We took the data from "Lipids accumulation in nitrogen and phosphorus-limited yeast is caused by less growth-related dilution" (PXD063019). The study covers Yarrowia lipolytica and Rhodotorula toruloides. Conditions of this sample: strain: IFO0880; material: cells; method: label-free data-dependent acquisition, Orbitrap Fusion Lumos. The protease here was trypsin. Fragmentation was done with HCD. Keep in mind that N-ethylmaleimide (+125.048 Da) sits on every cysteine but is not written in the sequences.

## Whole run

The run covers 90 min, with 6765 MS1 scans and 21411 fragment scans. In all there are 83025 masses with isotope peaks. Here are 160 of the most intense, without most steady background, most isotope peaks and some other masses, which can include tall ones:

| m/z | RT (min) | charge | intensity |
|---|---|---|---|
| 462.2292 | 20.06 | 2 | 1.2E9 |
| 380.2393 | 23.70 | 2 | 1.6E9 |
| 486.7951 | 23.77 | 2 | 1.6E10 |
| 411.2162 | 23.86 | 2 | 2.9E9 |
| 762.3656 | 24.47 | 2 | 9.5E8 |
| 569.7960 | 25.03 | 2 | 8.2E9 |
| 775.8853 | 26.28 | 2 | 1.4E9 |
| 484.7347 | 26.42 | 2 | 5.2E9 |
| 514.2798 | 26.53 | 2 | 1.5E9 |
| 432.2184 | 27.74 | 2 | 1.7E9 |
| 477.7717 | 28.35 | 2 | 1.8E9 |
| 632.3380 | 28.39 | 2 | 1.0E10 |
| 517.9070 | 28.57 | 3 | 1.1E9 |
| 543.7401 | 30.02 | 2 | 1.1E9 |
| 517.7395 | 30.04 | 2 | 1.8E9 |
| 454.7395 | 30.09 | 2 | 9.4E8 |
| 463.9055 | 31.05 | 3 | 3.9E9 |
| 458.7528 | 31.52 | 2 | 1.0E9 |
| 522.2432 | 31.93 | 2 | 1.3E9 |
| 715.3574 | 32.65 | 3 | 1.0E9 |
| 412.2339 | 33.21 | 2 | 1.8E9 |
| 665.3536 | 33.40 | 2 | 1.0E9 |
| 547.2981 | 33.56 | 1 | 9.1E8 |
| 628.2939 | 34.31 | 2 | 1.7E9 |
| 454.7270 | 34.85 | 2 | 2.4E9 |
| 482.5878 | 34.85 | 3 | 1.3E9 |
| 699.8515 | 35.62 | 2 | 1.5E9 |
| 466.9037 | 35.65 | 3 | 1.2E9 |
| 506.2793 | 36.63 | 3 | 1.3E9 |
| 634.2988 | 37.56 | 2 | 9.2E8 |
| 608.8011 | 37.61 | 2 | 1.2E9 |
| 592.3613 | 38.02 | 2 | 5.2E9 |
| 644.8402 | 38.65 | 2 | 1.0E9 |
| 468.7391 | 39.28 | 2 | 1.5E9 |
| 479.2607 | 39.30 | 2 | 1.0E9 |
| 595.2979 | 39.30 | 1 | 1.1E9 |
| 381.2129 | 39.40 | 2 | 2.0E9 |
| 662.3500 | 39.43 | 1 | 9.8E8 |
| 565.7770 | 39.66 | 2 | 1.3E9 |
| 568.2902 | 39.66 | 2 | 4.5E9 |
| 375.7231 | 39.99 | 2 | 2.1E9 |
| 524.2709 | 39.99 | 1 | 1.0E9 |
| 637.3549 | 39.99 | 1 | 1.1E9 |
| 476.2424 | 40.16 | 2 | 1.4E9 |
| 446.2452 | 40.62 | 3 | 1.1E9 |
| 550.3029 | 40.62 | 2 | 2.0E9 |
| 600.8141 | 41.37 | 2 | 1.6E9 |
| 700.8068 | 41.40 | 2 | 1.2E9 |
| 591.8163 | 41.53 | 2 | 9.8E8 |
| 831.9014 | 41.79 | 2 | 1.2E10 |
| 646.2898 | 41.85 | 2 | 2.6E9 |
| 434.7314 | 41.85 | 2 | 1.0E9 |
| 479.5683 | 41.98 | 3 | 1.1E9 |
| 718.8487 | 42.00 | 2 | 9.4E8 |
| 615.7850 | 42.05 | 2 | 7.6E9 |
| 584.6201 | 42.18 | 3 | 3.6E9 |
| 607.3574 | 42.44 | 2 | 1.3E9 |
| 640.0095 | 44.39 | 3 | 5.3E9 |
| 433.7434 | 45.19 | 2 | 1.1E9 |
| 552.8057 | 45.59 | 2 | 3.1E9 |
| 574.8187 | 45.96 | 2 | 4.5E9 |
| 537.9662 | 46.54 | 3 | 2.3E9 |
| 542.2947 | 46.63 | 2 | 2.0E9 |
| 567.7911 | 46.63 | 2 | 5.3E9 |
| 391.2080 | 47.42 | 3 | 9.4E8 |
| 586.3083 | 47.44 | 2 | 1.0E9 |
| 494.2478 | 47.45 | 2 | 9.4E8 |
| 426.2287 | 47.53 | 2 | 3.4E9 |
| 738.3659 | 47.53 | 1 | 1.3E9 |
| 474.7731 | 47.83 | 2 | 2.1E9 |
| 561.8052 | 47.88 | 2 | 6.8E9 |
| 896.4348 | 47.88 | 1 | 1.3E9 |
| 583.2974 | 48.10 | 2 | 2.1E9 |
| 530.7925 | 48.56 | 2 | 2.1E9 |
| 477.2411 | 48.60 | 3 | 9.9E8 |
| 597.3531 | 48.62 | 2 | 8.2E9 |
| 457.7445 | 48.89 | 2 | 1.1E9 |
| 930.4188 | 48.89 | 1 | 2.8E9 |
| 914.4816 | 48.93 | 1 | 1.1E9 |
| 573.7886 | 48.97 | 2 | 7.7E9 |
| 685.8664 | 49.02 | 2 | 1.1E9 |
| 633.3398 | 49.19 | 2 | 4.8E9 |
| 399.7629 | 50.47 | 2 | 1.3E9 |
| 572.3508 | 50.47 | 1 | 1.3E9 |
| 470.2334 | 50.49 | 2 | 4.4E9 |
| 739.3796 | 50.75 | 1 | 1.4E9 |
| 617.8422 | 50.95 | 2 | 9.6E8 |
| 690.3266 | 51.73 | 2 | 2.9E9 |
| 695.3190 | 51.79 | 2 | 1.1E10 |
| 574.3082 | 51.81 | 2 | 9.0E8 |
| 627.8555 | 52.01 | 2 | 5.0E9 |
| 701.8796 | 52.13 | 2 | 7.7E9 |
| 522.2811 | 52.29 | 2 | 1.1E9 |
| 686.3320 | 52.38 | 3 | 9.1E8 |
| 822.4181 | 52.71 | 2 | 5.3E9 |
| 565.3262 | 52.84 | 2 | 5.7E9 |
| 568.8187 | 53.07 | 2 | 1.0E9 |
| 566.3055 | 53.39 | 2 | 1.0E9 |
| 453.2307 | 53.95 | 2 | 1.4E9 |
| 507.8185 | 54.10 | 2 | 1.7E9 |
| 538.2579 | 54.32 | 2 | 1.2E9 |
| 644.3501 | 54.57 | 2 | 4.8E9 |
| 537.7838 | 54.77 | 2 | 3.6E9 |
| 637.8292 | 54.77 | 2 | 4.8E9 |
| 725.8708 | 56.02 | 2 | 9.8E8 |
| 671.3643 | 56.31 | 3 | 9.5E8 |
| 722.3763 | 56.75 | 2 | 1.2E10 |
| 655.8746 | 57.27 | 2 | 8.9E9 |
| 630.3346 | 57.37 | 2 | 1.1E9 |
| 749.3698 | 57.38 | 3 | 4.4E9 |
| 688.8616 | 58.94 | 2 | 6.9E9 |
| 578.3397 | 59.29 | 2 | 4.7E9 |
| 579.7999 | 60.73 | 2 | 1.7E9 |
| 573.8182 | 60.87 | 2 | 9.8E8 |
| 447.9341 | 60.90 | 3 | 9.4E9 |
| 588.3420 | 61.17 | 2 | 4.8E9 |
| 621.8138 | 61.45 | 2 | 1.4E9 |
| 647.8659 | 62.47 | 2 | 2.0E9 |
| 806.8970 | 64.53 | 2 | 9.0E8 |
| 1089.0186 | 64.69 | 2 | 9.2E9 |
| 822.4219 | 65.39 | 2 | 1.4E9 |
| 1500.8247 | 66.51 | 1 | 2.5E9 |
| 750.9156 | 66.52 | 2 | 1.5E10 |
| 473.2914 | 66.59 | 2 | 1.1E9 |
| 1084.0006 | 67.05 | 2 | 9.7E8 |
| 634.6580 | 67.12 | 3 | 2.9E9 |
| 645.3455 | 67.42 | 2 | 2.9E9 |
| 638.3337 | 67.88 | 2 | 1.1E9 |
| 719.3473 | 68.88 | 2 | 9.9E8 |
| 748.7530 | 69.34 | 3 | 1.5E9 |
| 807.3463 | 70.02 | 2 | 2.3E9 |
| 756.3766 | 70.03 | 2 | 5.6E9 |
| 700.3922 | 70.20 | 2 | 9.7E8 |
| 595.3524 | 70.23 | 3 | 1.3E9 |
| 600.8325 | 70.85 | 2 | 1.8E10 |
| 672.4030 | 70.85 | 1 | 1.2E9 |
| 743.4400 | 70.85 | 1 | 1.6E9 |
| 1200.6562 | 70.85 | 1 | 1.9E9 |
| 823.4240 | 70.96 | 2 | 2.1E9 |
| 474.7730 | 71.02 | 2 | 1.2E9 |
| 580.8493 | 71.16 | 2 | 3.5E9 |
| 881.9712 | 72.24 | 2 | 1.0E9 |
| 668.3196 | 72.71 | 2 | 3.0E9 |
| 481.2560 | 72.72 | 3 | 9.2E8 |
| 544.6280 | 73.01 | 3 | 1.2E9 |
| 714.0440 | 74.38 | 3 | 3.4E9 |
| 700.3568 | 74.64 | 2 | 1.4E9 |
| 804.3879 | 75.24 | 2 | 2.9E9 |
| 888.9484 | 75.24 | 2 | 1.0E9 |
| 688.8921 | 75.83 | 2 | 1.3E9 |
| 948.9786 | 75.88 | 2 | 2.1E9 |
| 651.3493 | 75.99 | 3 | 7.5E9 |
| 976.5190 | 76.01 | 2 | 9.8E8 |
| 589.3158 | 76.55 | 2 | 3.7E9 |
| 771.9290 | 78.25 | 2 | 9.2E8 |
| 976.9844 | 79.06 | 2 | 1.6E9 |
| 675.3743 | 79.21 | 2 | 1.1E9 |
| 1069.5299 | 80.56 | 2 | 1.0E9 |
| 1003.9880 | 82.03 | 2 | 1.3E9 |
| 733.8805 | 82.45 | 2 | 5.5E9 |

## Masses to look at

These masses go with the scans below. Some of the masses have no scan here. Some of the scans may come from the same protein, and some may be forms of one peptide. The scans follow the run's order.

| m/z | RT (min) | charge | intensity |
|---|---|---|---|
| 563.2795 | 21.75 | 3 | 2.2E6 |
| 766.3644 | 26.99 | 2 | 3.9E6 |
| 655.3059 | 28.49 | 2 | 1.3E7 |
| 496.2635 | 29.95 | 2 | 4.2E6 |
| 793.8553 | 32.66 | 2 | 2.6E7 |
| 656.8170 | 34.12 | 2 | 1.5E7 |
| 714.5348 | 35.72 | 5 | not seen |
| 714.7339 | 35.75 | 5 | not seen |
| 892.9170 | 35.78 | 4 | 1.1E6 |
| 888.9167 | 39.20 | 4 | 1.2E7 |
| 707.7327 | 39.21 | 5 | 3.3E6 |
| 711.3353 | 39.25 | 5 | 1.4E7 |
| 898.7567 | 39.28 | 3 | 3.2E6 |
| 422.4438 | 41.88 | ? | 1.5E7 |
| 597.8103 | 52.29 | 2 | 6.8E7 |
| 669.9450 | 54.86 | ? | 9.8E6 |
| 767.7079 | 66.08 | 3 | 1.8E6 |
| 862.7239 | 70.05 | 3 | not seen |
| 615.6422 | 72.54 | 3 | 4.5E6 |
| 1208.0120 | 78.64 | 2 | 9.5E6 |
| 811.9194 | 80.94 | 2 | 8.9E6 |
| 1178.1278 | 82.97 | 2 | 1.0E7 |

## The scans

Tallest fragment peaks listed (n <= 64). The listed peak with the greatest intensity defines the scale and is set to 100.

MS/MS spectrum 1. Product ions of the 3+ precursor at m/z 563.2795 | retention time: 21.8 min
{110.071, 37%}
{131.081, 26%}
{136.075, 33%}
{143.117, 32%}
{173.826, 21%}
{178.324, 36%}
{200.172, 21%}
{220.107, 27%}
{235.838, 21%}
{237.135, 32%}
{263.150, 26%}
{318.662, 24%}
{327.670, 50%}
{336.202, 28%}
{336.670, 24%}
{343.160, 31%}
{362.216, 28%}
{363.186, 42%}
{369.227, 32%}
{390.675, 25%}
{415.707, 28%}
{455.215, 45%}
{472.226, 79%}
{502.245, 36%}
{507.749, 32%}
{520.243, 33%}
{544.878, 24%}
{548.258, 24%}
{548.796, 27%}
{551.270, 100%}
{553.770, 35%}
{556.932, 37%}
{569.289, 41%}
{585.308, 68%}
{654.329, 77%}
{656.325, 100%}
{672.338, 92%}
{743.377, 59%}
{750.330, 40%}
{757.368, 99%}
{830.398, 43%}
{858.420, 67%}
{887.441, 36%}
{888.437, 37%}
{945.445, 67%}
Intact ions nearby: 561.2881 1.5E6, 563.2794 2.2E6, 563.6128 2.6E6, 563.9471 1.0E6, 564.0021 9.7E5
Best candidate: RNGGSISASTTSASYTK
Assignment confidence: almost certain, 99%
Next best: nothing close
From: BY PROTMAP: gi|472583782|gb|EMS21406.1| GATA transcription factor [Rhodosporidium toruloides NP11] gi|647402199|emb|CDR48480.1| RHTO0S18e00980g1_1 [Rhodosporidium toruloides] (FGENESH: predicted gene_4.90, A0A0K3CC29)
Identified fragments: Y immonium 136.075, b7-H2O^2+ 327.670, b7^2+ 336.670, b8-H2O^2+ 363.186, b9^2+ 415.707, b5 472.226, b11-H2O^2+ 507.749, b12-H2O^2+ 551.270, y5 569.289, b6 585.308, b7-H2O 654.329, y6 656.325, b7 672.338, b8 743.377, y7 757.368, b9 830.398, y8 858.420, y9 945.445

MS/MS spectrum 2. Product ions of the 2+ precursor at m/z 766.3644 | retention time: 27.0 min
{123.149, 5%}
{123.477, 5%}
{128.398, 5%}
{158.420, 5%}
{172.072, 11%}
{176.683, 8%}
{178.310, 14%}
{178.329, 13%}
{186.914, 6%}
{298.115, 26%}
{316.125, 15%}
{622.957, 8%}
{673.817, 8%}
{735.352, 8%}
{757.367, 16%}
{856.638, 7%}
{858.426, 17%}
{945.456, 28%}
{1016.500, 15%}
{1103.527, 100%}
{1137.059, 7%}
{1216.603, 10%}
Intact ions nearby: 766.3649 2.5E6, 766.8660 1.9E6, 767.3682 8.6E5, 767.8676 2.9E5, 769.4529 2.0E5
Against scan 1, the neutral mass is about 156.10 Da lighter. Shared peaks include scan 1's y7, y8 and y9. Shifted by that mass: scan 1's b5 to 316.125 (b4 here).
Best candidate: NGGSISASTTSASYTK
Assignment confidence: highly likely, 90%
Next best: nothing close
From: BY PROTMAP: gi|472583782|gb|EMS21406.1| GATA transcription factor [Rhodosporidium toruloides NP11] gi|647402199|emb|CDR48480.1| RHTO0S18e00980g1_1 [Rhodosporidium toruloides] (FGENESH: predicted gene_4.90, A0A0K3CC29)
Identified fragments: b2 172.072, b4-H2O 298.115, b4 316.125, y7 757.367, y8 858.426, y9 945.456, y10 1016.500, y11 1103.527, y12 1216.603

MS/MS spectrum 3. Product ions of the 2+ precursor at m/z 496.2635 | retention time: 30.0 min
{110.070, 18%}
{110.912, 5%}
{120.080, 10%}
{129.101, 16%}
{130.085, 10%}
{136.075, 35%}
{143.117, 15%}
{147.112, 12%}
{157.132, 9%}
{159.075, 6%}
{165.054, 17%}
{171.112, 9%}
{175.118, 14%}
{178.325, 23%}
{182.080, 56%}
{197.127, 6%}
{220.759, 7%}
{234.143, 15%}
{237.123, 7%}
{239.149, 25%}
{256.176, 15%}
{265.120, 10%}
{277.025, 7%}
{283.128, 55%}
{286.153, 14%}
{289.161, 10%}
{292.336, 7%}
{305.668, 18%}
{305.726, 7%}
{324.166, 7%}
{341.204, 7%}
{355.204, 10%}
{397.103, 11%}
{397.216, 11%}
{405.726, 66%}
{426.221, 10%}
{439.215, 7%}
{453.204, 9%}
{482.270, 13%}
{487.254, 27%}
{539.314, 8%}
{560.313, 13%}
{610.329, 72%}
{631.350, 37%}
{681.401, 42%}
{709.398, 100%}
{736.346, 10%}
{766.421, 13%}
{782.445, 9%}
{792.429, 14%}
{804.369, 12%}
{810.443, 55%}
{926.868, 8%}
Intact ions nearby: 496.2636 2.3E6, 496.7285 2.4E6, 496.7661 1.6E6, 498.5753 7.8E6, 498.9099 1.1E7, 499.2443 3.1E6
Best candidate: VRPEQVTY
Assignment confidence: highly likely, 95%
Next best: nothing close
From: Condensin complex subunit 2 (FGENESH: predicted gene_15.215, A0A0K3CQ07)
Identified fragments: Y immonium 136.075, y1 182.080, b2-NH3 239.149, b2 256.176, y2-H2O 265.120, y2 283.128, b5^2+ 305.668, b6^2+ 355.204, b7-NH3^2+ 397.216, b7^2+ 405.726, b4 482.270, prec-H2O^2+ 487.254, b5 610.329, a6 681.401, b6 709.398, y6 736.346, a7 782.445, b7-H2O 792.429, b7 810.443

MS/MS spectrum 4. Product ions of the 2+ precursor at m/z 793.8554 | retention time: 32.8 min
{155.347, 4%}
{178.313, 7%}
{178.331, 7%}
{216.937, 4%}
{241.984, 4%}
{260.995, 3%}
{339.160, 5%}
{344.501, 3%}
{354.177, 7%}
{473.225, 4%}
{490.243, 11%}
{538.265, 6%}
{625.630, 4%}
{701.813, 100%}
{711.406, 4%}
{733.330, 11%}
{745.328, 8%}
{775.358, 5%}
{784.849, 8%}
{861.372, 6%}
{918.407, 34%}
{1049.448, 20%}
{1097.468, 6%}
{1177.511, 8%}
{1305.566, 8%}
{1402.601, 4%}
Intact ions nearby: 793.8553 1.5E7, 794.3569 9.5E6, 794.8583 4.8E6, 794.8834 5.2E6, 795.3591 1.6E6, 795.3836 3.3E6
Best candidate: PSPGAQMGGAGGEPSMR
Assignment confidence: almost certain, 99%
Next best: nothing close
From: BY PROTMAP: gi|472583782|gb|EMS21406.1| GATA transcription factor [Rhodosporidium toruloides NP11] gi|647402199|emb|CDR48480.1| RHTO0S18e00980g1_1 [Rhodosporidium toruloides] (FGENESH: predicted gene_4.90, A0A0K3CC29)
Identified fragments: PGAQ internal 354.177, y4 490.243, b6 538.265, y15^2+ 701.813, y7 733.330, y16^2+ 745.328, prec-H2O^2+ 784.849, y10 918.407, y11 1049.448, b13 1097.468, y12 1177.511, y14 1305.566

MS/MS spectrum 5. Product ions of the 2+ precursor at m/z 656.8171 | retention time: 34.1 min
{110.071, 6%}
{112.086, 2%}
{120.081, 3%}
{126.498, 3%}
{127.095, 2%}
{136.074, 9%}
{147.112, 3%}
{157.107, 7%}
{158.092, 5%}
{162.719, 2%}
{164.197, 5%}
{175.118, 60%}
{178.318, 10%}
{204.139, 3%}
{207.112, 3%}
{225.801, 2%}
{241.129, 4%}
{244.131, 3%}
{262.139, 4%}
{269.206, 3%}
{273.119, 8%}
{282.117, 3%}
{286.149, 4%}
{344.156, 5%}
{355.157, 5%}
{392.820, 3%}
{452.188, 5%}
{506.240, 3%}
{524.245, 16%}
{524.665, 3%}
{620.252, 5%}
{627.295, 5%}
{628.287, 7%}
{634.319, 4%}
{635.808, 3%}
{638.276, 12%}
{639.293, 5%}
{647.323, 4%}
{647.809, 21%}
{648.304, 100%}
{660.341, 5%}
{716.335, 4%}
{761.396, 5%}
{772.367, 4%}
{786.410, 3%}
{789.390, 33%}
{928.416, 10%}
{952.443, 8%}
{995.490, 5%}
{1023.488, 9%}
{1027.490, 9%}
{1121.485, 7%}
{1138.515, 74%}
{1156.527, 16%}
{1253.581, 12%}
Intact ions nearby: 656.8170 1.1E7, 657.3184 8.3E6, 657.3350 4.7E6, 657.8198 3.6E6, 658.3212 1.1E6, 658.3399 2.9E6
Best candidate: REVGAFEYADR
Assignment confidence: almost certain, 99%
Next best: nothing close
From: DNA polymerase epsilon catalytic subunit (FGENESH: predicted gene_10.120, A0A0K3CL53)
Identified fragments: R-NH3 immonium 112.086, F immonium 120.081, Y immonium 136.074, y1-H2O 157.107, y1-NH3 158.092, y1 175.118, y2-NH3 273.119, b2 286.149, y3-NH3 344.156, y4-H2O 506.240, y4 524.245, prec-H2O^2+ 647.809, prec-NH3^2+ 648.304, b6 660.341, a7 761.396, b7-NH3 772.367, b7 789.390, y8 928.416, b8 952.443, a9 995.490, b9 1023.488, y9 1027.490, b10-NH3 1121.485, b10 1138.515, y10 1156.527

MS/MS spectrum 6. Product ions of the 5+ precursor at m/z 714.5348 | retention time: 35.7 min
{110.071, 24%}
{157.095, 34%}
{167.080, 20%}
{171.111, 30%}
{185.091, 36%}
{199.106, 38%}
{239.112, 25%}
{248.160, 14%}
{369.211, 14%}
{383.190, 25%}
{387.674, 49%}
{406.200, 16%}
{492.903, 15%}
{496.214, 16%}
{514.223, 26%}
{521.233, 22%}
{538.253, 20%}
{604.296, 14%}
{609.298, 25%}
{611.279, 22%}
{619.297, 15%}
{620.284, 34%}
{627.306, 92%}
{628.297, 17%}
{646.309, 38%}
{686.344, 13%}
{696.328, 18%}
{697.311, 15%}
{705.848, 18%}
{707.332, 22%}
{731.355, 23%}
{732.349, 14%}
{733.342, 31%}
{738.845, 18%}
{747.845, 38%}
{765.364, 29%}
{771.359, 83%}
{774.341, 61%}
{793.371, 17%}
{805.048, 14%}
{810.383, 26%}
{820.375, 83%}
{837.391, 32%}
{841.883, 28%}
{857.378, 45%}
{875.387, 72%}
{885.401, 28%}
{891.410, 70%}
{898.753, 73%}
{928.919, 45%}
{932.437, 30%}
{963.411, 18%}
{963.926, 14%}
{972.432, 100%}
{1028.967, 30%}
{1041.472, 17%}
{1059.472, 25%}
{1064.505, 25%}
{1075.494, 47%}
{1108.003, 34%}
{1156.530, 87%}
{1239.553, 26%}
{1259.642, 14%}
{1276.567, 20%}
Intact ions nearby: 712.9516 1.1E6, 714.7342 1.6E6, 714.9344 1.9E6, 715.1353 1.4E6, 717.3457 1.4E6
Best candidate: HTSSTLM(+15.99)TPSPTPSALSSSPAHTSNPSASSSSSHTK
Assignment confidence: almost certain, 99%
Next best: nothing close
From: BY PROTMAP: gi|472583726|gb|EMS21350.1| mitochondrial carrier protein, family 25 [Rhodosporidium toruloides NP11] gi|647403222|emb|CDR49364.1| RHTO0S26e00254g1_1 [Rhodosporidium toruloides] (FGENESH: predicted gene_4.140, A0A0K3CC76)
Identified fragments: H immonium 110.071, PS-CO internal 157.095, PS-H2O internal 167.080, TP-CO internal 171.111, PS internal 185.091, TP internal 199.106, b2 239.112, y2 248.160, PSAL internal 369.211, TPSP internal 383.190, b7^2+ 387.674, b5-H2O 496.214, b5 514.223, b10-H2O^2+ 521.233, y11^2+ 538.253, b6-H2O 609.298, b12-H2O^2+ 620.284, b6 627.306, y6-H2O 628.297, y6 646.309, y7 733.342, b15-H2O^2+ 747.845, y24^3+ 771.359, b7 774.341, y25^3+ 805.048, y8 820.375, y26^3+ 837.391, y17^2+ 841.883, b8-H2O 857.378, b8 875.387, y18^2+ 885.401, y9 891.410, y28^3+ 898.753, y19^2+ 928.919, y29^3+ 932.437, y20-NH3^2+ 963.926, b9 972.432, y21^2+ 1028.967, b10-H2O 1041.472, b10 1059.472, y22^2+ 1064.505, y11 1075.494, y23^2+ 1108.003, b11 1156.530, b12-H2O 1239.553, y13 1276.567

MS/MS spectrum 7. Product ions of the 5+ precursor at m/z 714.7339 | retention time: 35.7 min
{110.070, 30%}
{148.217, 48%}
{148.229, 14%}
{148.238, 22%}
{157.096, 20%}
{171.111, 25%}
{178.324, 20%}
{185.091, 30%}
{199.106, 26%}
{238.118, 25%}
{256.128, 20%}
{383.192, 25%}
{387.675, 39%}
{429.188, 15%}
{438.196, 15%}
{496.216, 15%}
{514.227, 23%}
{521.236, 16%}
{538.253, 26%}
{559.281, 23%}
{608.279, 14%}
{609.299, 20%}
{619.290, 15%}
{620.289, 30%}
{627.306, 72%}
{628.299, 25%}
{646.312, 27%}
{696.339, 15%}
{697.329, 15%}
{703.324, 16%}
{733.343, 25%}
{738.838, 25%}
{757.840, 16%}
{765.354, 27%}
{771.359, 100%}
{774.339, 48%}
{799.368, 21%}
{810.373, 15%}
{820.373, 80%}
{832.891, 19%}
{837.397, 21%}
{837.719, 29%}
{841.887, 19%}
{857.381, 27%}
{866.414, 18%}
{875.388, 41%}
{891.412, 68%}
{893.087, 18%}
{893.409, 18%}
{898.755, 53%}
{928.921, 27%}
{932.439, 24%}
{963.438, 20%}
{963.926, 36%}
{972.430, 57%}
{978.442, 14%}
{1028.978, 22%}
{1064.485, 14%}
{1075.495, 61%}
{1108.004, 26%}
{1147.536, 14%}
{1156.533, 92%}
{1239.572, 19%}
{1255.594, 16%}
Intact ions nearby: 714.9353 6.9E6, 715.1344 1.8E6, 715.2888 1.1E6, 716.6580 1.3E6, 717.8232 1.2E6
Best candidate: HTSSTLM(+15.99)TPSPTPSALSSSPAHTSNPSASSSSSHTK via the M+1 peak
Assignment confidence: almost certain, 99%
Next best: nothing close
From: BY PROTMAP: gi|472583726|gb|EMS21350.1| mitochondrial carrier protein, family 25 [Rhodosporidium toruloides NP11] gi|647403222|emb|CDR49364.1| RHTO0S26e00254g1_1 [Rhodosporidium toruloides] (FGENESH: predicted gene_4.140, A0A0K3CC76)
Identified fragments: H immonium 110.070, PS-CO internal 157.096, TP-CO internal 171.111, PS internal 185.091, TP internal 199.106, PSA-H2O internal 238.118, PSA internal 256.128, TPSP internal 383.192, b7^2+ 387.675, b8-H2O^2+ 429.188, b8^2+ 438.196, b5-H2O 496.216, b5 514.227, b10-H2O^2+ 521.236, y11^2+ 538.253, y5 559.281, PAHTSN internal 608.279, b6-H2O 609.299, b12-H2O^2+ 620.289, b6 627.306, y6-H2O 628.299, y6 646.312, y7 733.343, y15^2+ 757.840, y24^3+ 771.359, b7 774.339, y8 820.373, y17-H2O^2+ 832.891, y26^3+ 837.397, y17^2+ 841.887, b8-H2O 857.381, y27^3+ 866.414, b8 875.388, y9 891.412, b27^3+ 893.409, y28^3+ 898.755, y19^2+ 928.921, y29^3+ 932.439, y20-H2O^2+ 963.438, y20-NH3^2+ 963.926, b9 972.430, y10 978.442, y21^2+ 1028.978, y22^2+ 1064.485, y11 1075.495, y23^2+ 1108.004, y24-H2O^2+ 1147.536, b11 1156.533, b12-H2O 1239.572, y26^2+ 1255.594

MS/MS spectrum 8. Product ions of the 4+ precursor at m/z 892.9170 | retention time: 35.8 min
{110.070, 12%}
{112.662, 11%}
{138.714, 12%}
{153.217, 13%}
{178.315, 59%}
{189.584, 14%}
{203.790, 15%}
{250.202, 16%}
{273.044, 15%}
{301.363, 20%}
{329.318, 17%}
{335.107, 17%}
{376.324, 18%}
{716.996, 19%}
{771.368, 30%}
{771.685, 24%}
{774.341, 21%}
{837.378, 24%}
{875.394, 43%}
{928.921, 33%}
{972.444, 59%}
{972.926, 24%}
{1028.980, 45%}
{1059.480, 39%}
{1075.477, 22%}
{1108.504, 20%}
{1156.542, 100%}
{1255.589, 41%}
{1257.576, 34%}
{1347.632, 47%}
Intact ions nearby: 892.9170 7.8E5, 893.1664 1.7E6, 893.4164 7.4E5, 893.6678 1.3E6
The same neutral mass as scan 6, at another charge and at about the same time. The peaks in common include scan 6's b7, b8, b9, b10, y19^2+, y21^2+ and y24^3+.
Best candidate: HTSSTLM(+15.99)TPSPTPSALSSSPAHTSNPSASSSSSHTK
Assignment confidence: about even, 60%
Next best: nothing close
From: BY PROTMAP: gi|472583726|gb|EMS21350.1| mitochondrial carrier protein, family 25 [Rhodosporidium toruloides NP11] gi|647403222|emb|CDR49364.1| RHTO0S26e00254g1_1 [Rhodosporidium toruloides] (FGENESH: predicted gene_4.140, A0A0K3CC76), if the peptide is right
Identified fragments: H immonium 110.070, y24^3+ 771.368, b7 774.341, b8 875.394, y19^2+ 928.921, b9 972.444, y21^2+ 1028.980, b10 1059.480, y26^2+ 1255.589, b12 1257.576, y28^2+ 1347.632

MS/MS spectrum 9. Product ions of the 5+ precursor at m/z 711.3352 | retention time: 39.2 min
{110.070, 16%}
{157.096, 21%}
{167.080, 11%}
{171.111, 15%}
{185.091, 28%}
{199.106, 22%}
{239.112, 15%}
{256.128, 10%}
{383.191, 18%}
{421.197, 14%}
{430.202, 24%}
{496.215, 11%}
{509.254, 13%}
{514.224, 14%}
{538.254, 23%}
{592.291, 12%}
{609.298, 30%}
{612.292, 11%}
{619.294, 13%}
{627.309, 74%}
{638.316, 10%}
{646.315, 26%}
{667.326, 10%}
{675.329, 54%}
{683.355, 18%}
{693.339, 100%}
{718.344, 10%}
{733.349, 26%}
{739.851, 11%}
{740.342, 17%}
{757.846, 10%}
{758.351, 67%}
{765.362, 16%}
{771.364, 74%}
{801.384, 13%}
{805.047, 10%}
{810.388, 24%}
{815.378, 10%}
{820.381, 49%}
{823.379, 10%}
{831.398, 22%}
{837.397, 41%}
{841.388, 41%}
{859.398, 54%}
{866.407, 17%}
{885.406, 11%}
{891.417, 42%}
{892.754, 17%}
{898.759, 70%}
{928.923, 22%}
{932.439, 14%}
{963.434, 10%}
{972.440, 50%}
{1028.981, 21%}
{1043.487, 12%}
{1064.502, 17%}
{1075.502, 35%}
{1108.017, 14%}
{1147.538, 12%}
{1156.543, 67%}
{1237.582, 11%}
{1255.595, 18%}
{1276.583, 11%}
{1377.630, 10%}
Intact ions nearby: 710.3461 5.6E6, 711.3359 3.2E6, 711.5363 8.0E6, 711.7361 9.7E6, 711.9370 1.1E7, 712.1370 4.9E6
Against scan 6, the neutral mass is about 16.00 Da lighter. Recurring here: that scan's y21^2+, y22^2+, y23^2+, y24^3+, y25^3+, y26^3+, y28^3+ and y29^3+. Moved by the same mass: scan 6's b7 to 758.351, b8 to 859.398, b10 to 1043.487.
Best candidate: HTSSTLMTPSPTPSALSSSPAHTSNPSASSSSSHTK
Assignment confidence: almost certain, 99%
Next best: nothing close
From: BY PROTMAP: gi|472583726|gb|EMS21350.1| mitochondrial carrier protein, family 25 [Rhodosporidium toruloides NP11] gi|647403222|emb|CDR49364.1| RHTO0S26e00254g1_1 [Rhodosporidium toruloides] (FGENESH: predicted gene_4.140, A0A0K3CC76)
Identified fragments: H immonium 110.070, PS-CO internal 157.096, PS-H2O internal 167.080, TP-CO internal 171.111, PS internal 185.091, TP internal 199.106, b2 239.112, PSA internal 256.128, TPSP internal 383.191, b8-H2O^2+ 421.197, b8^2+ 430.202, b5-H2O 496.215, b5 514.224, y11^2+ 538.254, b6-H2O 609.298, b12-H2O^2+ 612.292, b6 627.309, y6 646.315, y7 733.349, b15-H2O^2+ 739.851, b7-H2O 740.342, y15^2+ 757.846, b7 758.351, y24^3+ 771.364, y25^3+ 805.047, y8 820.381, a8 831.398, y26^3+ 837.397, b8-H2O 841.388, b8 859.398, y27^3+ 866.407, y18^2+ 885.406, y9 891.417, y28^3+ 898.759, y19^2+ 928.923, y29^3+ 932.439, y20-H2O^2+ 963.434, y20^2+ 972.440, y21^2+ 1028.981, b10 1043.487, y22^2+ 1064.502, y11 1075.502, y23^2+ 1108.017, y24-H2O^2+ 1147.538, y24^2+ 1156.543, y26^2+ 1255.595, y13 1276.583, y14 1377.630

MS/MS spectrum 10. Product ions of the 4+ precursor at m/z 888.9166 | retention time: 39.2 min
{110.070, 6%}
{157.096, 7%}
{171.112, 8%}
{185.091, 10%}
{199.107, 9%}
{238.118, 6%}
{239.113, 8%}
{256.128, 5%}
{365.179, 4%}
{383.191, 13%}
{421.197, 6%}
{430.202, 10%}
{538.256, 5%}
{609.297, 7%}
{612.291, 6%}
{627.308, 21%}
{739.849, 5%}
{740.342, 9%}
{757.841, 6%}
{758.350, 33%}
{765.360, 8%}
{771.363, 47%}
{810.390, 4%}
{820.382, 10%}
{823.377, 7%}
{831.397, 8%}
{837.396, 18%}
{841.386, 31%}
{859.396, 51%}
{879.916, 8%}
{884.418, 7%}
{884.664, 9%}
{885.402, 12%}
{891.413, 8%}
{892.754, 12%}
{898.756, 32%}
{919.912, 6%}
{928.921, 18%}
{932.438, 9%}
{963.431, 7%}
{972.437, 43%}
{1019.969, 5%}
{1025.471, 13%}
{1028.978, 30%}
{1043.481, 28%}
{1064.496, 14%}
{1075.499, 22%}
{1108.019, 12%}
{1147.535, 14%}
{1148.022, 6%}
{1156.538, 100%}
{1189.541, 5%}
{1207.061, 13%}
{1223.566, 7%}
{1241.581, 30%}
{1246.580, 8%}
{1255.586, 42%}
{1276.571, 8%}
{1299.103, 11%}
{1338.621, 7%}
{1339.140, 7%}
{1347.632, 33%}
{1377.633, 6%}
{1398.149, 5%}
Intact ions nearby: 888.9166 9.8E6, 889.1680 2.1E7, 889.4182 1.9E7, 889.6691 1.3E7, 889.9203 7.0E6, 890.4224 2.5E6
The same neutral mass as scan 9, at another charge and at about the same time. Shared peaks include that scan's y22^2+, y23^2+, y24^2+, y24^3+, y26^2+, y26^3+, y28^3+ and y29^3+.
Best candidate: HTSSTLMTPSPTPSALSSSPAHTSNPSASSSSSHTK
Assignment confidence: almost certain, 99%
Next best: nothing close
From: BY PROTMAP: gi|472583726|gb|EMS21350.1| mitochondrial carrier protein, family 25 [Rhodosporidium toruloides NP11] gi|647403222|emb|CDR49364.1| RHTO0S26e00254g1_1 [Rhodosporidium toruloides] (FGENESH: predicted gene_4.140, A0A0K3CC76)
Identified fragments: H immonium 110.070, PS-CO internal 157.096, TP-CO internal 171.112, PS internal 185.091, TP internal 199.107, PSA-H2O internal 238.118, b2 239.113, PSA internal 256.128, TPSP internal 383.191, b8-H2O^2+ 421.197, b8^2+ 430.202, y11^2+ 538.256, b6-H2O 609.297, b12-H2O^2+ 612.291, b6 627.308, b15-H2O^2+ 739.849, b7-H2O 740.342, y15^2+ 757.841, b7 758.350, y24^3+ 771.363, y8 820.382, a8 831.397, y26^3+ 837.396, b8-H2O 841.386, b8 859.396, prec-H2O^4+ 884.418, prec-NH3^4+ 884.664, y18^2+ 885.402, y9 891.413, y28^3+ 898.756, y19-H2O^2+ 919.912, y19^2+ 928.921, y29^3+ 932.438, y20-H2O^2+ 963.431, y20^2+ 972.437, y21-H2O^2+ 1019.969, b10-H2O 1025.471, y21^2+ 1028.978, b10 1043.481, y22^2+ 1064.496, y11 1075.499, y23^2+ 1108.019, y24-H2O^2+ 1147.535, y24-NH3^2+ 1148.022, y24^2+ 1156.538, y12 1189.541, y25^2+ 1207.061, b12-H2O 1223.566, b12 1241.581, y26-H2O^2+ 1246.580, y26^2+ 1255.586, y13 1276.571, y27^2+ 1299.103, b13 1338.621, y28^2+ 1347.632, y14 1377.633, y29^2+ 1398.149

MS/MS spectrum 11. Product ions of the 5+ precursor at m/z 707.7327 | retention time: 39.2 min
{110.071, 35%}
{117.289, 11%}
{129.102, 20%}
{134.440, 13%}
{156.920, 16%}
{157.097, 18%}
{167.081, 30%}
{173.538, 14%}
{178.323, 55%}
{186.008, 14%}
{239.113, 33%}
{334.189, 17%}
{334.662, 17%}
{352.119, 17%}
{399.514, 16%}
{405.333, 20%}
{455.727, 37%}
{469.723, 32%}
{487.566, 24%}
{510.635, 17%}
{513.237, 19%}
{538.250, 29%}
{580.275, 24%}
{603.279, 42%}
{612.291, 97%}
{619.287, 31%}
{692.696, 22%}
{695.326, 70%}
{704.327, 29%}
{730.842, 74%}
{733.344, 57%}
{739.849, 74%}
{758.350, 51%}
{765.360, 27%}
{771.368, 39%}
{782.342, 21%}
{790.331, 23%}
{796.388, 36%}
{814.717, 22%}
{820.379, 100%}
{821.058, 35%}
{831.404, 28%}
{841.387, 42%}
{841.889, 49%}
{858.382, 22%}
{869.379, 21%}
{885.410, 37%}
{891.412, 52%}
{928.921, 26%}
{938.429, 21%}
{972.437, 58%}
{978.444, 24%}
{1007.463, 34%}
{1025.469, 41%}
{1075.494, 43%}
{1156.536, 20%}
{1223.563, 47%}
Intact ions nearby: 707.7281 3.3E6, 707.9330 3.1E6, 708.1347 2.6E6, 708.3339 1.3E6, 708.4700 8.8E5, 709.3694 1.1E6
Best candidate: HTSSTLMT(-18.01)PSPTPSALSSSPAHTSNPSASSSSSHTK
Assignment confidence: less likely, 35%
Next best: nothing close
From: BY PROTMAP: gi|472583726|gb|EMS21350.1| mitochondrial carrier protein, family 25 [Rhodosporidium toruloides NP11] gi|647403222|emb|CDR49364.1| RHTO0S26e00254g1_1 [Rhodosporidium toruloides] (FGENESH: predicted gene_4.140, A0A0K3CC76), if the peptide is right
Identified fragments: H immonium 110.071, y1-H2O 129.102, b2 239.113, b9^2+ 469.723, b10^2+ 513.237, y11^2+ 538.250, b12-H2O^2+ 603.279, b12^2+ 612.291, b14-H2O^2+ 695.326, b14^2+ 704.327, b15-H2O^2+ 730.842, y7 733.344, b15^2+ 739.849, b7 758.350, y24^3+ 771.368, b16^2+ 796.388, y8 820.379, b8 841.387, y17^2+ 841.889, y18^2+ 885.410, y9 891.412, y19^2+ 928.921, b9 938.429, y20^2+ 972.437, y10 978.444, b10-H2O 1007.463, b10 1025.469, y11 1075.494, y24^2+ 1156.536, b12 1223.563

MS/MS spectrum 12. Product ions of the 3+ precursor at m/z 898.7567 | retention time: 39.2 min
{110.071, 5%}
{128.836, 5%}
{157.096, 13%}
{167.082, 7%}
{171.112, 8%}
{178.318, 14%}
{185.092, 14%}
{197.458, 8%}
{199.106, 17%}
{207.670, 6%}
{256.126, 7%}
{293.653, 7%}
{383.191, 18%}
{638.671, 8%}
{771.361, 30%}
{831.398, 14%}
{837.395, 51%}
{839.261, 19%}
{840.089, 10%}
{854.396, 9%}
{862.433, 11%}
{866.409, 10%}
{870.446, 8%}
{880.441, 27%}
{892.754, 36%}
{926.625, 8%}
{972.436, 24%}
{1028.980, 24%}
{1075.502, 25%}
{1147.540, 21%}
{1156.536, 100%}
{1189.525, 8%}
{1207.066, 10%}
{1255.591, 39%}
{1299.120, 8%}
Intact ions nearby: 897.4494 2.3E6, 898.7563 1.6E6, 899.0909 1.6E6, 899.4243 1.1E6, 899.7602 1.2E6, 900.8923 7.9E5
Against scan 10, this peptide measures about 858.39 Da lighter. Shared peaks include that scan's y11, y20^2+, y21^2+, y24^2+, y25^2+, y26^2+, y26^3+ and y27^2+. Moved by the same mass: that scan's b10 to 185.092 (b2 here), b12 to 383.191 (b4 here).
Best candidate: PSPTPSALSSSPAHTSNPSASSSSSHTK
Assignment confidence: highly likely, 90%
Next best: nothing close
From: BY PROTMAP: gi|472583726|gb|EMS21350.1| mitochondrial carrier protein, family 25 [Rhodosporidium toruloides NP11] gi|647403222|emb|CDR49364.1| RHTO0S26e00254g1_1 [Rhodosporidium toruloides] (FGENESH: predicted gene_4.140, A0A0K3CC76)
Identified fragments: H immonium 110.071, a2 157.096, b2-H2O 167.082, PT-CO internal 171.112, b2 185.092, PT internal 199.106, b4 383.191, y26^3+ 837.395, y27^3+ 866.409, prec-H2O^3+ 892.754, y20^2+ 972.436, y21^2+ 1028.980, y11 1075.502, y24-H2O^2+ 1147.540, y24^2+ 1156.536, y25^2+ 1207.066, y26^2+ 1255.591, y27^2+ 1299.120

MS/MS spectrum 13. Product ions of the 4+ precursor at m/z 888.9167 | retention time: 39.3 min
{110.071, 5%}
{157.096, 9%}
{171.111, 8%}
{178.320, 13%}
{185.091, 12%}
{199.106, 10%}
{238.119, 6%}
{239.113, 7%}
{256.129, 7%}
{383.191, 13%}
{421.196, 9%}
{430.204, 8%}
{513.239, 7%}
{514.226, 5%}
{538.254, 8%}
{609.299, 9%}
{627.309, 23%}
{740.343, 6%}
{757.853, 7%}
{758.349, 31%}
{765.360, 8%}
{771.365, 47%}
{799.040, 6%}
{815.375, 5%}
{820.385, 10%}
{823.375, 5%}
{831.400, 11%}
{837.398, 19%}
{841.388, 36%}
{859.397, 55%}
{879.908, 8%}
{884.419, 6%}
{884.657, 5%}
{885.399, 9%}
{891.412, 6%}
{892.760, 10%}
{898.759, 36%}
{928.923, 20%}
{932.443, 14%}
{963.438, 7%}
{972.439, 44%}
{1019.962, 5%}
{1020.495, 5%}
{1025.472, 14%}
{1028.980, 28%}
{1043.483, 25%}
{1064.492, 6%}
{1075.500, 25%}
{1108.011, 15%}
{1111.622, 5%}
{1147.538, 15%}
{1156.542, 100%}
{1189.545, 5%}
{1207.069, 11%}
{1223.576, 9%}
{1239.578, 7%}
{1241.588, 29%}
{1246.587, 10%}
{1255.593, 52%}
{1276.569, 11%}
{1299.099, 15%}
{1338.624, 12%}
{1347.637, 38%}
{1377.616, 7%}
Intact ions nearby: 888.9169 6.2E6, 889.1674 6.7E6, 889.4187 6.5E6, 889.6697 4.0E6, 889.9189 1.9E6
Same precursor as scan 10 and at about the same time. Recurring here: that scan's y24^3+, y25^2+, y26^2+, y26^3+, y27^2+, y28^2+, y28^3+ and y29^3+.
Best candidate: HTSSTLMTPSPTPSALSSSPAHTSNPSASSSSSHTK
Assignment confidence: almost certain, 99%
Next best: nothing close
From: BY PROTMAP: gi|472583726|gb|EMS21350.1| mitochondrial carrier protein, family 25 [Rhodosporidium toruloides NP11] gi|647403222|emb|CDR49364.1| RHTO0S26e00254g1_1 [Rhodosporidium toruloides] (FGENESH: predicted gene_4.140, A0A0K3CC76)
Identified fragments: H immonium 110.071, PS-CO internal 157.096, TP-CO internal 171.111, PS internal 185.091, TP internal 199.106, PSA-H2O internal 238.119, b2 239.113, PSA internal 256.129, TPSP internal 383.191, b8-H2O^2+ 421.196, b8^2+ 430.204, b10-H2O^2+ 513.239, b5 514.226, y11^2+ 538.254, b6-H2O 609.299, b6 627.309, b7-H2O 740.343, y15^2+ 757.853, b7 758.349, y24^3+ 771.365, y8 820.385, a8 831.400, y26^3+ 837.398, b8-H2O 841.388, b8 859.397, prec-H2O^4+ 884.419, prec-NH3^4+ 884.657, y18^2+ 885.399, y9 891.412, y28^3+ 898.759, y19^2+ 928.923, y29^3+ 932.443, y20-H2O^2+ 963.438, y20^2+ 972.439, b10-H2O 1025.472, y21^2+ 1028.980, b10 1043.483, y22^2+ 1064.492, y11 1075.500, y23^2+ 1108.011, y24-H2O^2+ 1147.538, y24^2+ 1156.542, y12 1189.545, y25^2+ 1207.069, b12-H2O 1223.576, b25^2+ 1239.578, b12 1241.588, y26-H2O^2+ 1246.587, y26^2+ 1255.593, y13 1276.569, y27^2+ 1299.099, b13 1338.624, y28^2+ 1347.637, y14 1377.616

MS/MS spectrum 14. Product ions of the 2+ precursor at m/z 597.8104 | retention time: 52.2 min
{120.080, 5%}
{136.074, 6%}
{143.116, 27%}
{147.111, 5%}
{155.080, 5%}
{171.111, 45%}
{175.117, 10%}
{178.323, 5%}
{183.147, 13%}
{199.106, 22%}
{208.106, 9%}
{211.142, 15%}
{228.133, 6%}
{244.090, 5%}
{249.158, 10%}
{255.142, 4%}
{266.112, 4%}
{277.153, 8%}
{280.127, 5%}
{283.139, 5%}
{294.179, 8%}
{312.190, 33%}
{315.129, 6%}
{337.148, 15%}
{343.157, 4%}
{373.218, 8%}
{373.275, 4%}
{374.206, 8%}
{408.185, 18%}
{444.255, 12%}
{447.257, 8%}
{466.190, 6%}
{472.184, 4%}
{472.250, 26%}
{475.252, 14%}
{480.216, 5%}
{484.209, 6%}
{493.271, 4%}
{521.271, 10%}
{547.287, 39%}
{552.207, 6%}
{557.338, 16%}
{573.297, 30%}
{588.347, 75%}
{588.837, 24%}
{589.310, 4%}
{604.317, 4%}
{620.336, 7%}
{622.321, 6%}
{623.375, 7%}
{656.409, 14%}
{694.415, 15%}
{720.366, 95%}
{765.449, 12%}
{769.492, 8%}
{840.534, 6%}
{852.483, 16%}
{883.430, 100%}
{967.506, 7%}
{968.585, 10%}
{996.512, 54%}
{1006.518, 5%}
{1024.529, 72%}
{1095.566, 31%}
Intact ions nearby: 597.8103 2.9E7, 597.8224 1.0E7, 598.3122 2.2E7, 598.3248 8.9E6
Best candidate: TPLYFTPAER
Assignment confidence: almost certain, 99%
Next best: nothing close
From: Putative cytoplasm protein (AAT19DRAFT_15732, A0A2T0A4N2)
Identified fragments: F immonium 120.080, Y immonium 136.074, a2 171.111, y1 175.117, PL-CO internal 183.147, b2 199.106, PL internal 211.142, LY-CO internal 249.158, LY internal 277.153, b3-H2O 294.179, b3 312.190, PLY internal 374.206, a4 447.257, y4 472.250, b4 475.252, PLYF internal 521.271, y9^2+ 547.287, y5 573.297, b5-H2O 604.317, b5 622.321, y6 720.366, y7 883.430, y8 996.512
Another precursor seems to contribute: VAGDSAASYLLK [z=2] - y1 147.111, b3 228.133, b4 343.157, y5 623.375, y6 694.415, y7 765.449, y8 852.483, y9 967.506, y10 1024.529, y11 1095.566

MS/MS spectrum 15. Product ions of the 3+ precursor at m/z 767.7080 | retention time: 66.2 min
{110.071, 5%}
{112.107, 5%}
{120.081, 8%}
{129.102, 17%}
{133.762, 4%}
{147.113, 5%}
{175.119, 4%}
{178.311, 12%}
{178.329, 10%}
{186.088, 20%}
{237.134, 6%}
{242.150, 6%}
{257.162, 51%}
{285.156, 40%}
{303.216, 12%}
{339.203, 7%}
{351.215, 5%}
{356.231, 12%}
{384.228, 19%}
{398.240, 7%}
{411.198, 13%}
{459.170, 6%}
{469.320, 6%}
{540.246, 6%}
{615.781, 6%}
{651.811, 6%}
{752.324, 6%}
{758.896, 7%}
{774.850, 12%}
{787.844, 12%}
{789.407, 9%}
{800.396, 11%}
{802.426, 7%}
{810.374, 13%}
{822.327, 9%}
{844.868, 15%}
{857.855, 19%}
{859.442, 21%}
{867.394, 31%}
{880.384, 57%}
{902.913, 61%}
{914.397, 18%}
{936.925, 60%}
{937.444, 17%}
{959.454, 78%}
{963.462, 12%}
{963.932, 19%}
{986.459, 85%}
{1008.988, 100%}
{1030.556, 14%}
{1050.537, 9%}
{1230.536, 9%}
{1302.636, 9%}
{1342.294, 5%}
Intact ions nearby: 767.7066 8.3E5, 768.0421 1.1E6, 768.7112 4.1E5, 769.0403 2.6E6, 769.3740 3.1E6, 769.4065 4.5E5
Best candidate: no peptide assigned

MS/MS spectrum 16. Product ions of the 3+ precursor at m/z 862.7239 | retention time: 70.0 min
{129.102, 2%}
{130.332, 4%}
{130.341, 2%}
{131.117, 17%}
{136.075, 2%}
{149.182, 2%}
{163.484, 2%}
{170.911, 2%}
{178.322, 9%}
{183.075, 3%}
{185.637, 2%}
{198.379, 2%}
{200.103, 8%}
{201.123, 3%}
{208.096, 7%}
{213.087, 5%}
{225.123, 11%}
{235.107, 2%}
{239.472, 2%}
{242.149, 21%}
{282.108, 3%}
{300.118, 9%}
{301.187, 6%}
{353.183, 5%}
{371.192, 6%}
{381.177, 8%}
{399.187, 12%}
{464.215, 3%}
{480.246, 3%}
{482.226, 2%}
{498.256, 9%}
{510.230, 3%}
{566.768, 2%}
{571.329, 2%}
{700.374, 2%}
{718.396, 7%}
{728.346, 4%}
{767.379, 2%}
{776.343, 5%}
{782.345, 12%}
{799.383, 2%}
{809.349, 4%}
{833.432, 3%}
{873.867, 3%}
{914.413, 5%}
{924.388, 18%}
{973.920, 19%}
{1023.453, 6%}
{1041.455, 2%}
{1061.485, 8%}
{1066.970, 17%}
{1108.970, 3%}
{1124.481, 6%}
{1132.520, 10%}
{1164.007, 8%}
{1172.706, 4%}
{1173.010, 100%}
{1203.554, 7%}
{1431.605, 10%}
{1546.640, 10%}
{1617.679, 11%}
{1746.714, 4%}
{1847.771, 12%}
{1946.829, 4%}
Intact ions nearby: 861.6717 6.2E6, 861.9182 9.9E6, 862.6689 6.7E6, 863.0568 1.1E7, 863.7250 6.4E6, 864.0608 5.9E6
Best candidate: LQPDSVVTEADCAACDFNRPGK
Assignment confidence: almost certain, 99%
Next best: nothing close
From: DNA polymerase epsilon catalytic subunit (FGENESH: predicted gene_10.120, A0A0K3CL53)
Identified fragments: y1-H2O 129.102, VT internal 201.123, PD internal 213.087, b2-NH3 225.123, b2 242.149, PDS-H2O internal 282.108, PDS internal 300.118, y3 301.187, PDSV internal 399.187, PDSVV internal 498.256, y9^2+ 566.768, y5 571.329, y6 718.396, y20^3+ 782.345, y13^2+ 809.349, y7 833.432, y14^2+ 873.867, y15^2+ 924.388, y16^2+ 973.920, y17^2+ 1023.453, y8 1061.485, y18^2+ 1066.970, y19^2+ 1124.481, y9 1132.520, y20-H2O^2+ 1164.007, y20^2+ 1173.010, y10 1203.554, y11 1431.605, y12 1546.640, y13 1617.679, y14 1746.714, y15 1847.771, y16 1946.829

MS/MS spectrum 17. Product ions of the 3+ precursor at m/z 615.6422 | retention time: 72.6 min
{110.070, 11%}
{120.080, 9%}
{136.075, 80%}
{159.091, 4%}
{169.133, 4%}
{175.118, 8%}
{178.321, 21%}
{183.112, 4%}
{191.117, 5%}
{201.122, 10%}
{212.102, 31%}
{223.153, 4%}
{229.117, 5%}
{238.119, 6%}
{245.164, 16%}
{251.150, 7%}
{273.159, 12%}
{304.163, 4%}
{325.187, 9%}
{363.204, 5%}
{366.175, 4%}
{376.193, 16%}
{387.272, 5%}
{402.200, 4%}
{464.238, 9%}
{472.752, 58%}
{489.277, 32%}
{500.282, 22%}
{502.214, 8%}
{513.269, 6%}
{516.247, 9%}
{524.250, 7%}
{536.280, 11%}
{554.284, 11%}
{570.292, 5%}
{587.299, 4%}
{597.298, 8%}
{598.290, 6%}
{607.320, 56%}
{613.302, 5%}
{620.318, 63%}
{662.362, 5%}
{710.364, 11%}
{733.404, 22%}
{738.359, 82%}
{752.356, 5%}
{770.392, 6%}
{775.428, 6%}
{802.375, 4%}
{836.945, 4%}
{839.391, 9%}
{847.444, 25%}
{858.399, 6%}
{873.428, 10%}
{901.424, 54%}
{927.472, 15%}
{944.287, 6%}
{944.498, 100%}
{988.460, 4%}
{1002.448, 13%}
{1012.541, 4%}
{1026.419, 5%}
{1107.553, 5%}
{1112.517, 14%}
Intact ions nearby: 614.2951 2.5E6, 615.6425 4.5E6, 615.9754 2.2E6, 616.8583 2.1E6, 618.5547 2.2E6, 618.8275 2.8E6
Best candidate: HLDVAAMYPNIMLSNR
Assignment confidence: almost certain, 99%
Next best: nothing close
From: DNA polymerase epsilon catalytic subunit (FGENESH: predicted gene_10.120, A0A0K3CL53)
Identified fragments: H immonium 110.070, Y immonium 136.075, y1 175.118, LS-H2O internal 183.112, LS internal 201.122, PN internal 212.102, a2 223.153, LD internal 229.117, b2 251.150, b6^2+ 304.163, PNI internal 325.187, b3 366.175, y3 376.193, y8-NH3^2+ 464.238, y8^2+ 472.752, y4 489.277, b5 536.280, y9^2+ 554.284, b6 607.320, b11^2+ 613.302, y5 620.318, a7 710.364, y6 733.404, b7 738.359, y7 847.444, a8 873.428, b8 901.424, y8-NH3 927.472, y8 944.498, y9 1107.553, b10 1112.517

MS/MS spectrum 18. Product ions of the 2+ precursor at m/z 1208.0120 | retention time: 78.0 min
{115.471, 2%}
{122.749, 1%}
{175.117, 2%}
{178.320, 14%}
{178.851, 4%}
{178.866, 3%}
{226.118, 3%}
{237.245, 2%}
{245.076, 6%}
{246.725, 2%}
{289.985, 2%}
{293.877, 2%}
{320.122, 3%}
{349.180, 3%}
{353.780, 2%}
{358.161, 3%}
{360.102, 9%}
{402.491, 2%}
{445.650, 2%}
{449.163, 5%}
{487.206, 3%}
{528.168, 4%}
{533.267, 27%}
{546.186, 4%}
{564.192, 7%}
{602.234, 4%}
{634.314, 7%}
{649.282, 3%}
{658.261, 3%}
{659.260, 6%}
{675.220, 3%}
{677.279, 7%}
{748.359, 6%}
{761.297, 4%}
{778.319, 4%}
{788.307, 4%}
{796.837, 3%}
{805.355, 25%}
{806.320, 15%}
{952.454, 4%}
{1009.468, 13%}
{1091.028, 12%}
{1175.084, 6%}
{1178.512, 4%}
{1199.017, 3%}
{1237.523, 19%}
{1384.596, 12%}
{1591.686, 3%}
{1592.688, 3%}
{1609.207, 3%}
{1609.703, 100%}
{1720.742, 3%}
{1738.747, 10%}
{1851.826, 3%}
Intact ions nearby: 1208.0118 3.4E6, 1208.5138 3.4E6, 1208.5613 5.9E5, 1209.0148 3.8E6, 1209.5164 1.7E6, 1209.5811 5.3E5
Best candidate: GFDEDLEPQFCGGFNTPSSSR
Assignment confidence: almost certain, 99%
Next best: nothing close
From: RHTO0S10e02388g1_1 (RHTO0S_10e02388g, A0A061BAG5)
Identified fragments: y1 175.117, PQ internal 226.118, DE internal 245.076, b3 320.122, y3 349.180, EDL internal 358.161, DED internal 360.102, b4 449.163, EDLE internal 487.206, y5 533.267, b5-H2O 546.186, b5 564.192, y6 634.314, a6 649.282, PQFCG internal 658.261, b6-H2O 659.260, b6 677.279, y7 748.359, a7 778.319, b7-H2O 788.307, y14-NH3^2+ 796.837, y14^2+ 805.355, b7 806.320, y9 952.454, y10 1009.468, b10 1178.512, prec-H2O^2+ 1199.017, y11 1237.523, y12 1384.596, y14-H2O 1591.686, y14-NH3 1592.688, y14 1609.703, y15-H2O 1720.742, y15 1738.747, y16 1851.826

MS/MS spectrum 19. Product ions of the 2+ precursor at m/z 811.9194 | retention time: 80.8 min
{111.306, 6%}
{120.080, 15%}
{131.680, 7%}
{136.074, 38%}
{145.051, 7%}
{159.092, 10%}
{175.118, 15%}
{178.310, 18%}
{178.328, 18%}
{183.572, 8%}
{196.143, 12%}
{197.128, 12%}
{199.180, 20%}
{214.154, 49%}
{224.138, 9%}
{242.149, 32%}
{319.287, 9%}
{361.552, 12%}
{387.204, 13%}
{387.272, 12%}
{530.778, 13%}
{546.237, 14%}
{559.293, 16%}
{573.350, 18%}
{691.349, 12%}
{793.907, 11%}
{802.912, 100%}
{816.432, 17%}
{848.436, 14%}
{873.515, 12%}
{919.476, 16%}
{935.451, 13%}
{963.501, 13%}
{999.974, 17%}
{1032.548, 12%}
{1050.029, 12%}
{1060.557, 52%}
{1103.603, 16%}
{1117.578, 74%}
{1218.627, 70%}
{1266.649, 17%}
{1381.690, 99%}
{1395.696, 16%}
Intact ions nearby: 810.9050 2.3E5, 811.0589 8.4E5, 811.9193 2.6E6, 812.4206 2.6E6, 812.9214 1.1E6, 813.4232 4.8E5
Best candidate: QIYTGPFNEWIVR
Assignment confidence: almost certain, 99%
Next best: nothing close
From: Trafficking protein particle complex subunit (FGENESH: predicted gene_3.400, A0A0K3CB19)
Identified fragments: F immonium 120.080, Y immonium 136.074, W immonium 159.092, y1 175.118, a2 214.154, b2-H2O 224.138, b2 242.149, b3-H2O 387.204, y3 387.272, y8^2+ 530.778, y9^2+ 559.293, y4 573.350, y11^2+ 691.349, prec-H2O^2+ 802.912, y6 816.432, y7 963.501, y8 1060.557, y9 1117.578, y10 1218.627, y11 1381.690

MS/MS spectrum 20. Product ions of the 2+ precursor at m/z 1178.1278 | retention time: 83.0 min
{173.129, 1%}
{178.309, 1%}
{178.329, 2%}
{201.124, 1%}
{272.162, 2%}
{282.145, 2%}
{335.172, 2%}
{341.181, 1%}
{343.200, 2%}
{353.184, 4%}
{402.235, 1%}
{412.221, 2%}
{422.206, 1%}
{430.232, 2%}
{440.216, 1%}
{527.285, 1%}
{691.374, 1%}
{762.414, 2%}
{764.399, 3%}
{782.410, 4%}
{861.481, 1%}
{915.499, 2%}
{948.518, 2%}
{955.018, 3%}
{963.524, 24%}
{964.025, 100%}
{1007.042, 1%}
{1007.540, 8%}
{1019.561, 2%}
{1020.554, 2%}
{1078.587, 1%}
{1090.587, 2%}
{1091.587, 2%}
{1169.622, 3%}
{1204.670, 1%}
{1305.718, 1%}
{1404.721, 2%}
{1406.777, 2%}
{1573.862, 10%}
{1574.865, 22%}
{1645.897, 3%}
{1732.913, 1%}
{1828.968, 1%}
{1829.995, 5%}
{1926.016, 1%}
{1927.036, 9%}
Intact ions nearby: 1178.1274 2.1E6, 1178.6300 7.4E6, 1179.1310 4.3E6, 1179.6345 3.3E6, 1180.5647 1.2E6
Best candidate: SLAASPPSAPATTLAASVASASSALR
Assignment confidence: highly likely, 90%
Next best: nothing close
From: BY PROTMAP: gi|472583782|gb|EMS21406.1| GATA transcription factor [Rhodosporidium toruloides NP11] gi|647402199|emb|CDR48480.1| RHTO0S18e00980g1_1 [Rhodosporidium toruloides] (FGENESH: predicted gene_4.90, A0A0K3CC29)
Identified fragments: a2 173.129, b2 201.124, b3 272.162, SPP internal 282.145, APAT internal 341.181, b4 343.200, ASPP internal 353.184, a5 402.235, b5-H2O 412.221, b5 430.232, b6 527.285, y7 691.374, y8 762.414, b9-H2O 764.399, b9 782.410, y9 861.481, y10 948.518, y21-NH3^2+ 955.018, y21^2+ 963.524, y22^2+ 1007.042, y11 1019.561, y12 1090.587, y12 isotope 1091.587, prec-NH3^2+ 1169.622, y17 1573.862, y20 1828.968, y21 1926.016

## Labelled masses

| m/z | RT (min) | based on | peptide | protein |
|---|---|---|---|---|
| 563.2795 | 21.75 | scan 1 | RNGGSISASTTSASYTK | BY PROTMAP: gi|472583782|gb|EMS21406.1| GATA transcription factor [Rhodosporidium toruloides NP11] gi|647402199|emb|CDR48480.1| RHTO0S18e00980g1_1 [Rhodosporidium toruloides] (A0A0K3CC29) |
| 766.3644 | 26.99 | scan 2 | NGGSISASTTSASYTK | BY PROTMAP: gi|472583782|gb|EMS21406.1| GATA transcription factor [Rhodosporidium toruloides NP11] gi|647402199|emb|CDR48480.1| RHTO0S18e00980g1_1 [Rhodosporidium toruloides] (A0A0K3CC29) |
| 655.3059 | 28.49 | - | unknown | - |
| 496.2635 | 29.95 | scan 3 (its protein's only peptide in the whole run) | VRPEQVTY | Condensin complex subunit 2 (A0A0K3CQ07) (rests on one peptide) |
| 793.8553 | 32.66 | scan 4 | PSPGAQMGGAGGEPSMR | BY PROTMAP: gi|472583782|gb|EMS21406.1| GATA transcription factor [Rhodosporidium toruloides NP11] gi|647402199|emb|CDR48480.1| RHTO0S18e00980g1_1 [Rhodosporidium toruloides] (A0A0K3CC29) |
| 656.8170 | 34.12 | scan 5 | REVGAFEYADR | DNA polymerase epsilon catalytic subunit (A0A0K3CL53) |
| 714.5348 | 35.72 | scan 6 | HTSSTLM(+15.99)TPSPTPSALSSSPAHTSNPSASSSSSHTK | BY PROTMAP: gi|472583726|gb|EMS21350.1| mitochondrial carrier protein, family 25 [Rhodosporidium toruloides NP11] gi|647403222|emb|CDR49364.1| RHTO0S26e00254g1_1 [Rhodosporidium toruloides] (A0A0K3CC76) |
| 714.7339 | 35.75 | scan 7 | HTSSTLM(+15.99)TPSPTPSALSSSPAHTSNPSASSSSSHTK via the M+1 peak | BY PROTMAP: gi|472583726|gb|EMS21350.1| mitochondrial carrier protein, family 25 [Rhodosporidium toruloides NP11] gi|647403222|emb|CDR49364.1| RHTO0S26e00254g1_1 [Rhodosporidium toruloides] (A0A0K3CC76) |
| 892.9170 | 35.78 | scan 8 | HTSSTLM(+15.99)TPSPTPSALSSSPAHTSNPSASSSSSHTK (uncertain) | BY PROTMAP: gi|472583726|gb|EMS21350.1| mitochondrial carrier protein, family 25 [Rhodosporidium toruloides NP11] gi|647403222|emb|CDR49364.1| RHTO0S26e00254g1_1 [Rhodosporidium toruloides] (A0A0K3CC76), if the peptide is right |
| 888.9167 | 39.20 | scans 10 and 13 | HTSSTLMTPSPTPSALSSSPAHTSNPSASSSSSHTK | BY PROTMAP: gi|472583726|gb|EMS21350.1| mitochondrial carrier protein, family 25 [Rhodosporidium toruloides NP11] gi|647403222|emb|CDR49364.1| RHTO0S26e00254g1_1 [Rhodosporidium toruloides] (A0A0K3CC76) |
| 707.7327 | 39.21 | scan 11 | HTSSTLMT(-18.01)PSPTPSALSSSPAHTSNPSASSSSSHTK (only a guess) | BY PROTMAP: gi|472583726|gb|EMS21350.1| mitochondrial carrier protein, family 25 [Rhodosporidium toruloides NP11] gi|647403222|emb|CDR49364.1| RHTO0S26e00254g1_1 [Rhodosporidium toruloides] (A0A0K3CC76), if the peptide is right |
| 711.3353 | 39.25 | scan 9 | HTSSTLMTPSPTPSALSSSPAHTSNPSASSSSSHTK | BY PROTMAP: gi|472583726|gb|EMS21350.1| mitochondrial carrier protein, family 25 [Rhodosporidium toruloides NP11] gi|647403222|emb|CDR49364.1| RHTO0S26e00254g1_1 [Rhodosporidium toruloides] (A0A0K3CC76) |
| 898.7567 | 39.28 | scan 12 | PSPTPSALSSSPAHTSNPSASSSSSHTK | BY PROTMAP: gi|472583726|gb|EMS21350.1| mitochondrial carrier protein, family 25 [Rhodosporidium toruloides NP11] gi|647403222|emb|CDR49364.1| RHTO0S26e00254g1_1 [Rhodosporidium toruloides] (A0A0K3CC76) |
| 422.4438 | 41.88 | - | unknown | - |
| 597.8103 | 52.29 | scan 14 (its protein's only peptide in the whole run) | TPLYFTPAER | Putative cytoplasm protein (A0A2T0A4N2) (rests on one peptide) |
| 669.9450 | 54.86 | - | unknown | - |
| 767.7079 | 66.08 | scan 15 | unknown | - |
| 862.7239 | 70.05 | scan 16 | LQPDSVVTEADCAACDFNRPGK | DNA polymerase epsilon catalytic subunit (A0A0K3CL53) |
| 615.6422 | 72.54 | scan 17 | HLDVAAMYPNIMLSNR | DNA polymerase epsilon catalytic subunit (A0A0K3CL53) |
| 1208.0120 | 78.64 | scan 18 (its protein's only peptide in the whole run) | GFDEDLEPQFCGGFNTPSSSR | RHTO0S10e02388g1_1 (A0A061BAG5) (rests on one peptide) |
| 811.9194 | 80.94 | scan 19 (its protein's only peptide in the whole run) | QIYTGPFNEWIVR | Trafficking protein particle complex subunit (A0A0K3CB19) (rests on one peptide) |
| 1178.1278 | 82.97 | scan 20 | SLAASPPSAPATTLAASVASASSALR | BY PROTMAP: gi|472583782|gb|EMS21406.1| GATA transcription factor [Rhodosporidium toruloides NP11] gi|647402199|emb|CDR48480.1| RHTO0S18e00980g1_1 [Rhodosporidium toruloides] (A0A0K3CC29) |

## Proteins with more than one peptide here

- Scans 1, 2, 4 and 20: 4 peptides of BY PROTMAP: gi|472583782|gb|EMS21406.1| GATA transcription factor [Rhodosporidium toruloides NP11] gi|647402199|emb|CDR48480.1| RHTO0S18e00980g1_1 [Rhodosporidium toruloides] (FGENESH: predicted gene_4.90, A0A0K3CC29). These scans cover residues 235-260 and 581-614 of its 1127 residues.
- Scans 5, 16 and 17: 3 peptides of DNA polymerase epsilon catalytic subunit (FGENESH: predicted gene_10.120, A0A0K3CL53). These scans cover residues 664-701 and 1546-1556 of its 2246 residues.
- Scans 6, 7, 9, 10, 12 and 13: 2 peptides of BY PROTMAP: gi|472583726|gb|EMS21350.1| mitochondrial carrier protein, family 25 [Rhodosporidium toruloides NP11] gi|647403222|emb|CDR49364.1| RHTO0S26e00254g1_1 [Rhodosporidium toruloides] (FGENESH: predicted gene_4.140, A0A0K3CC76). These scans cover residues 123-158 of its 561 residues. Scans 8 and 11 may belong here too.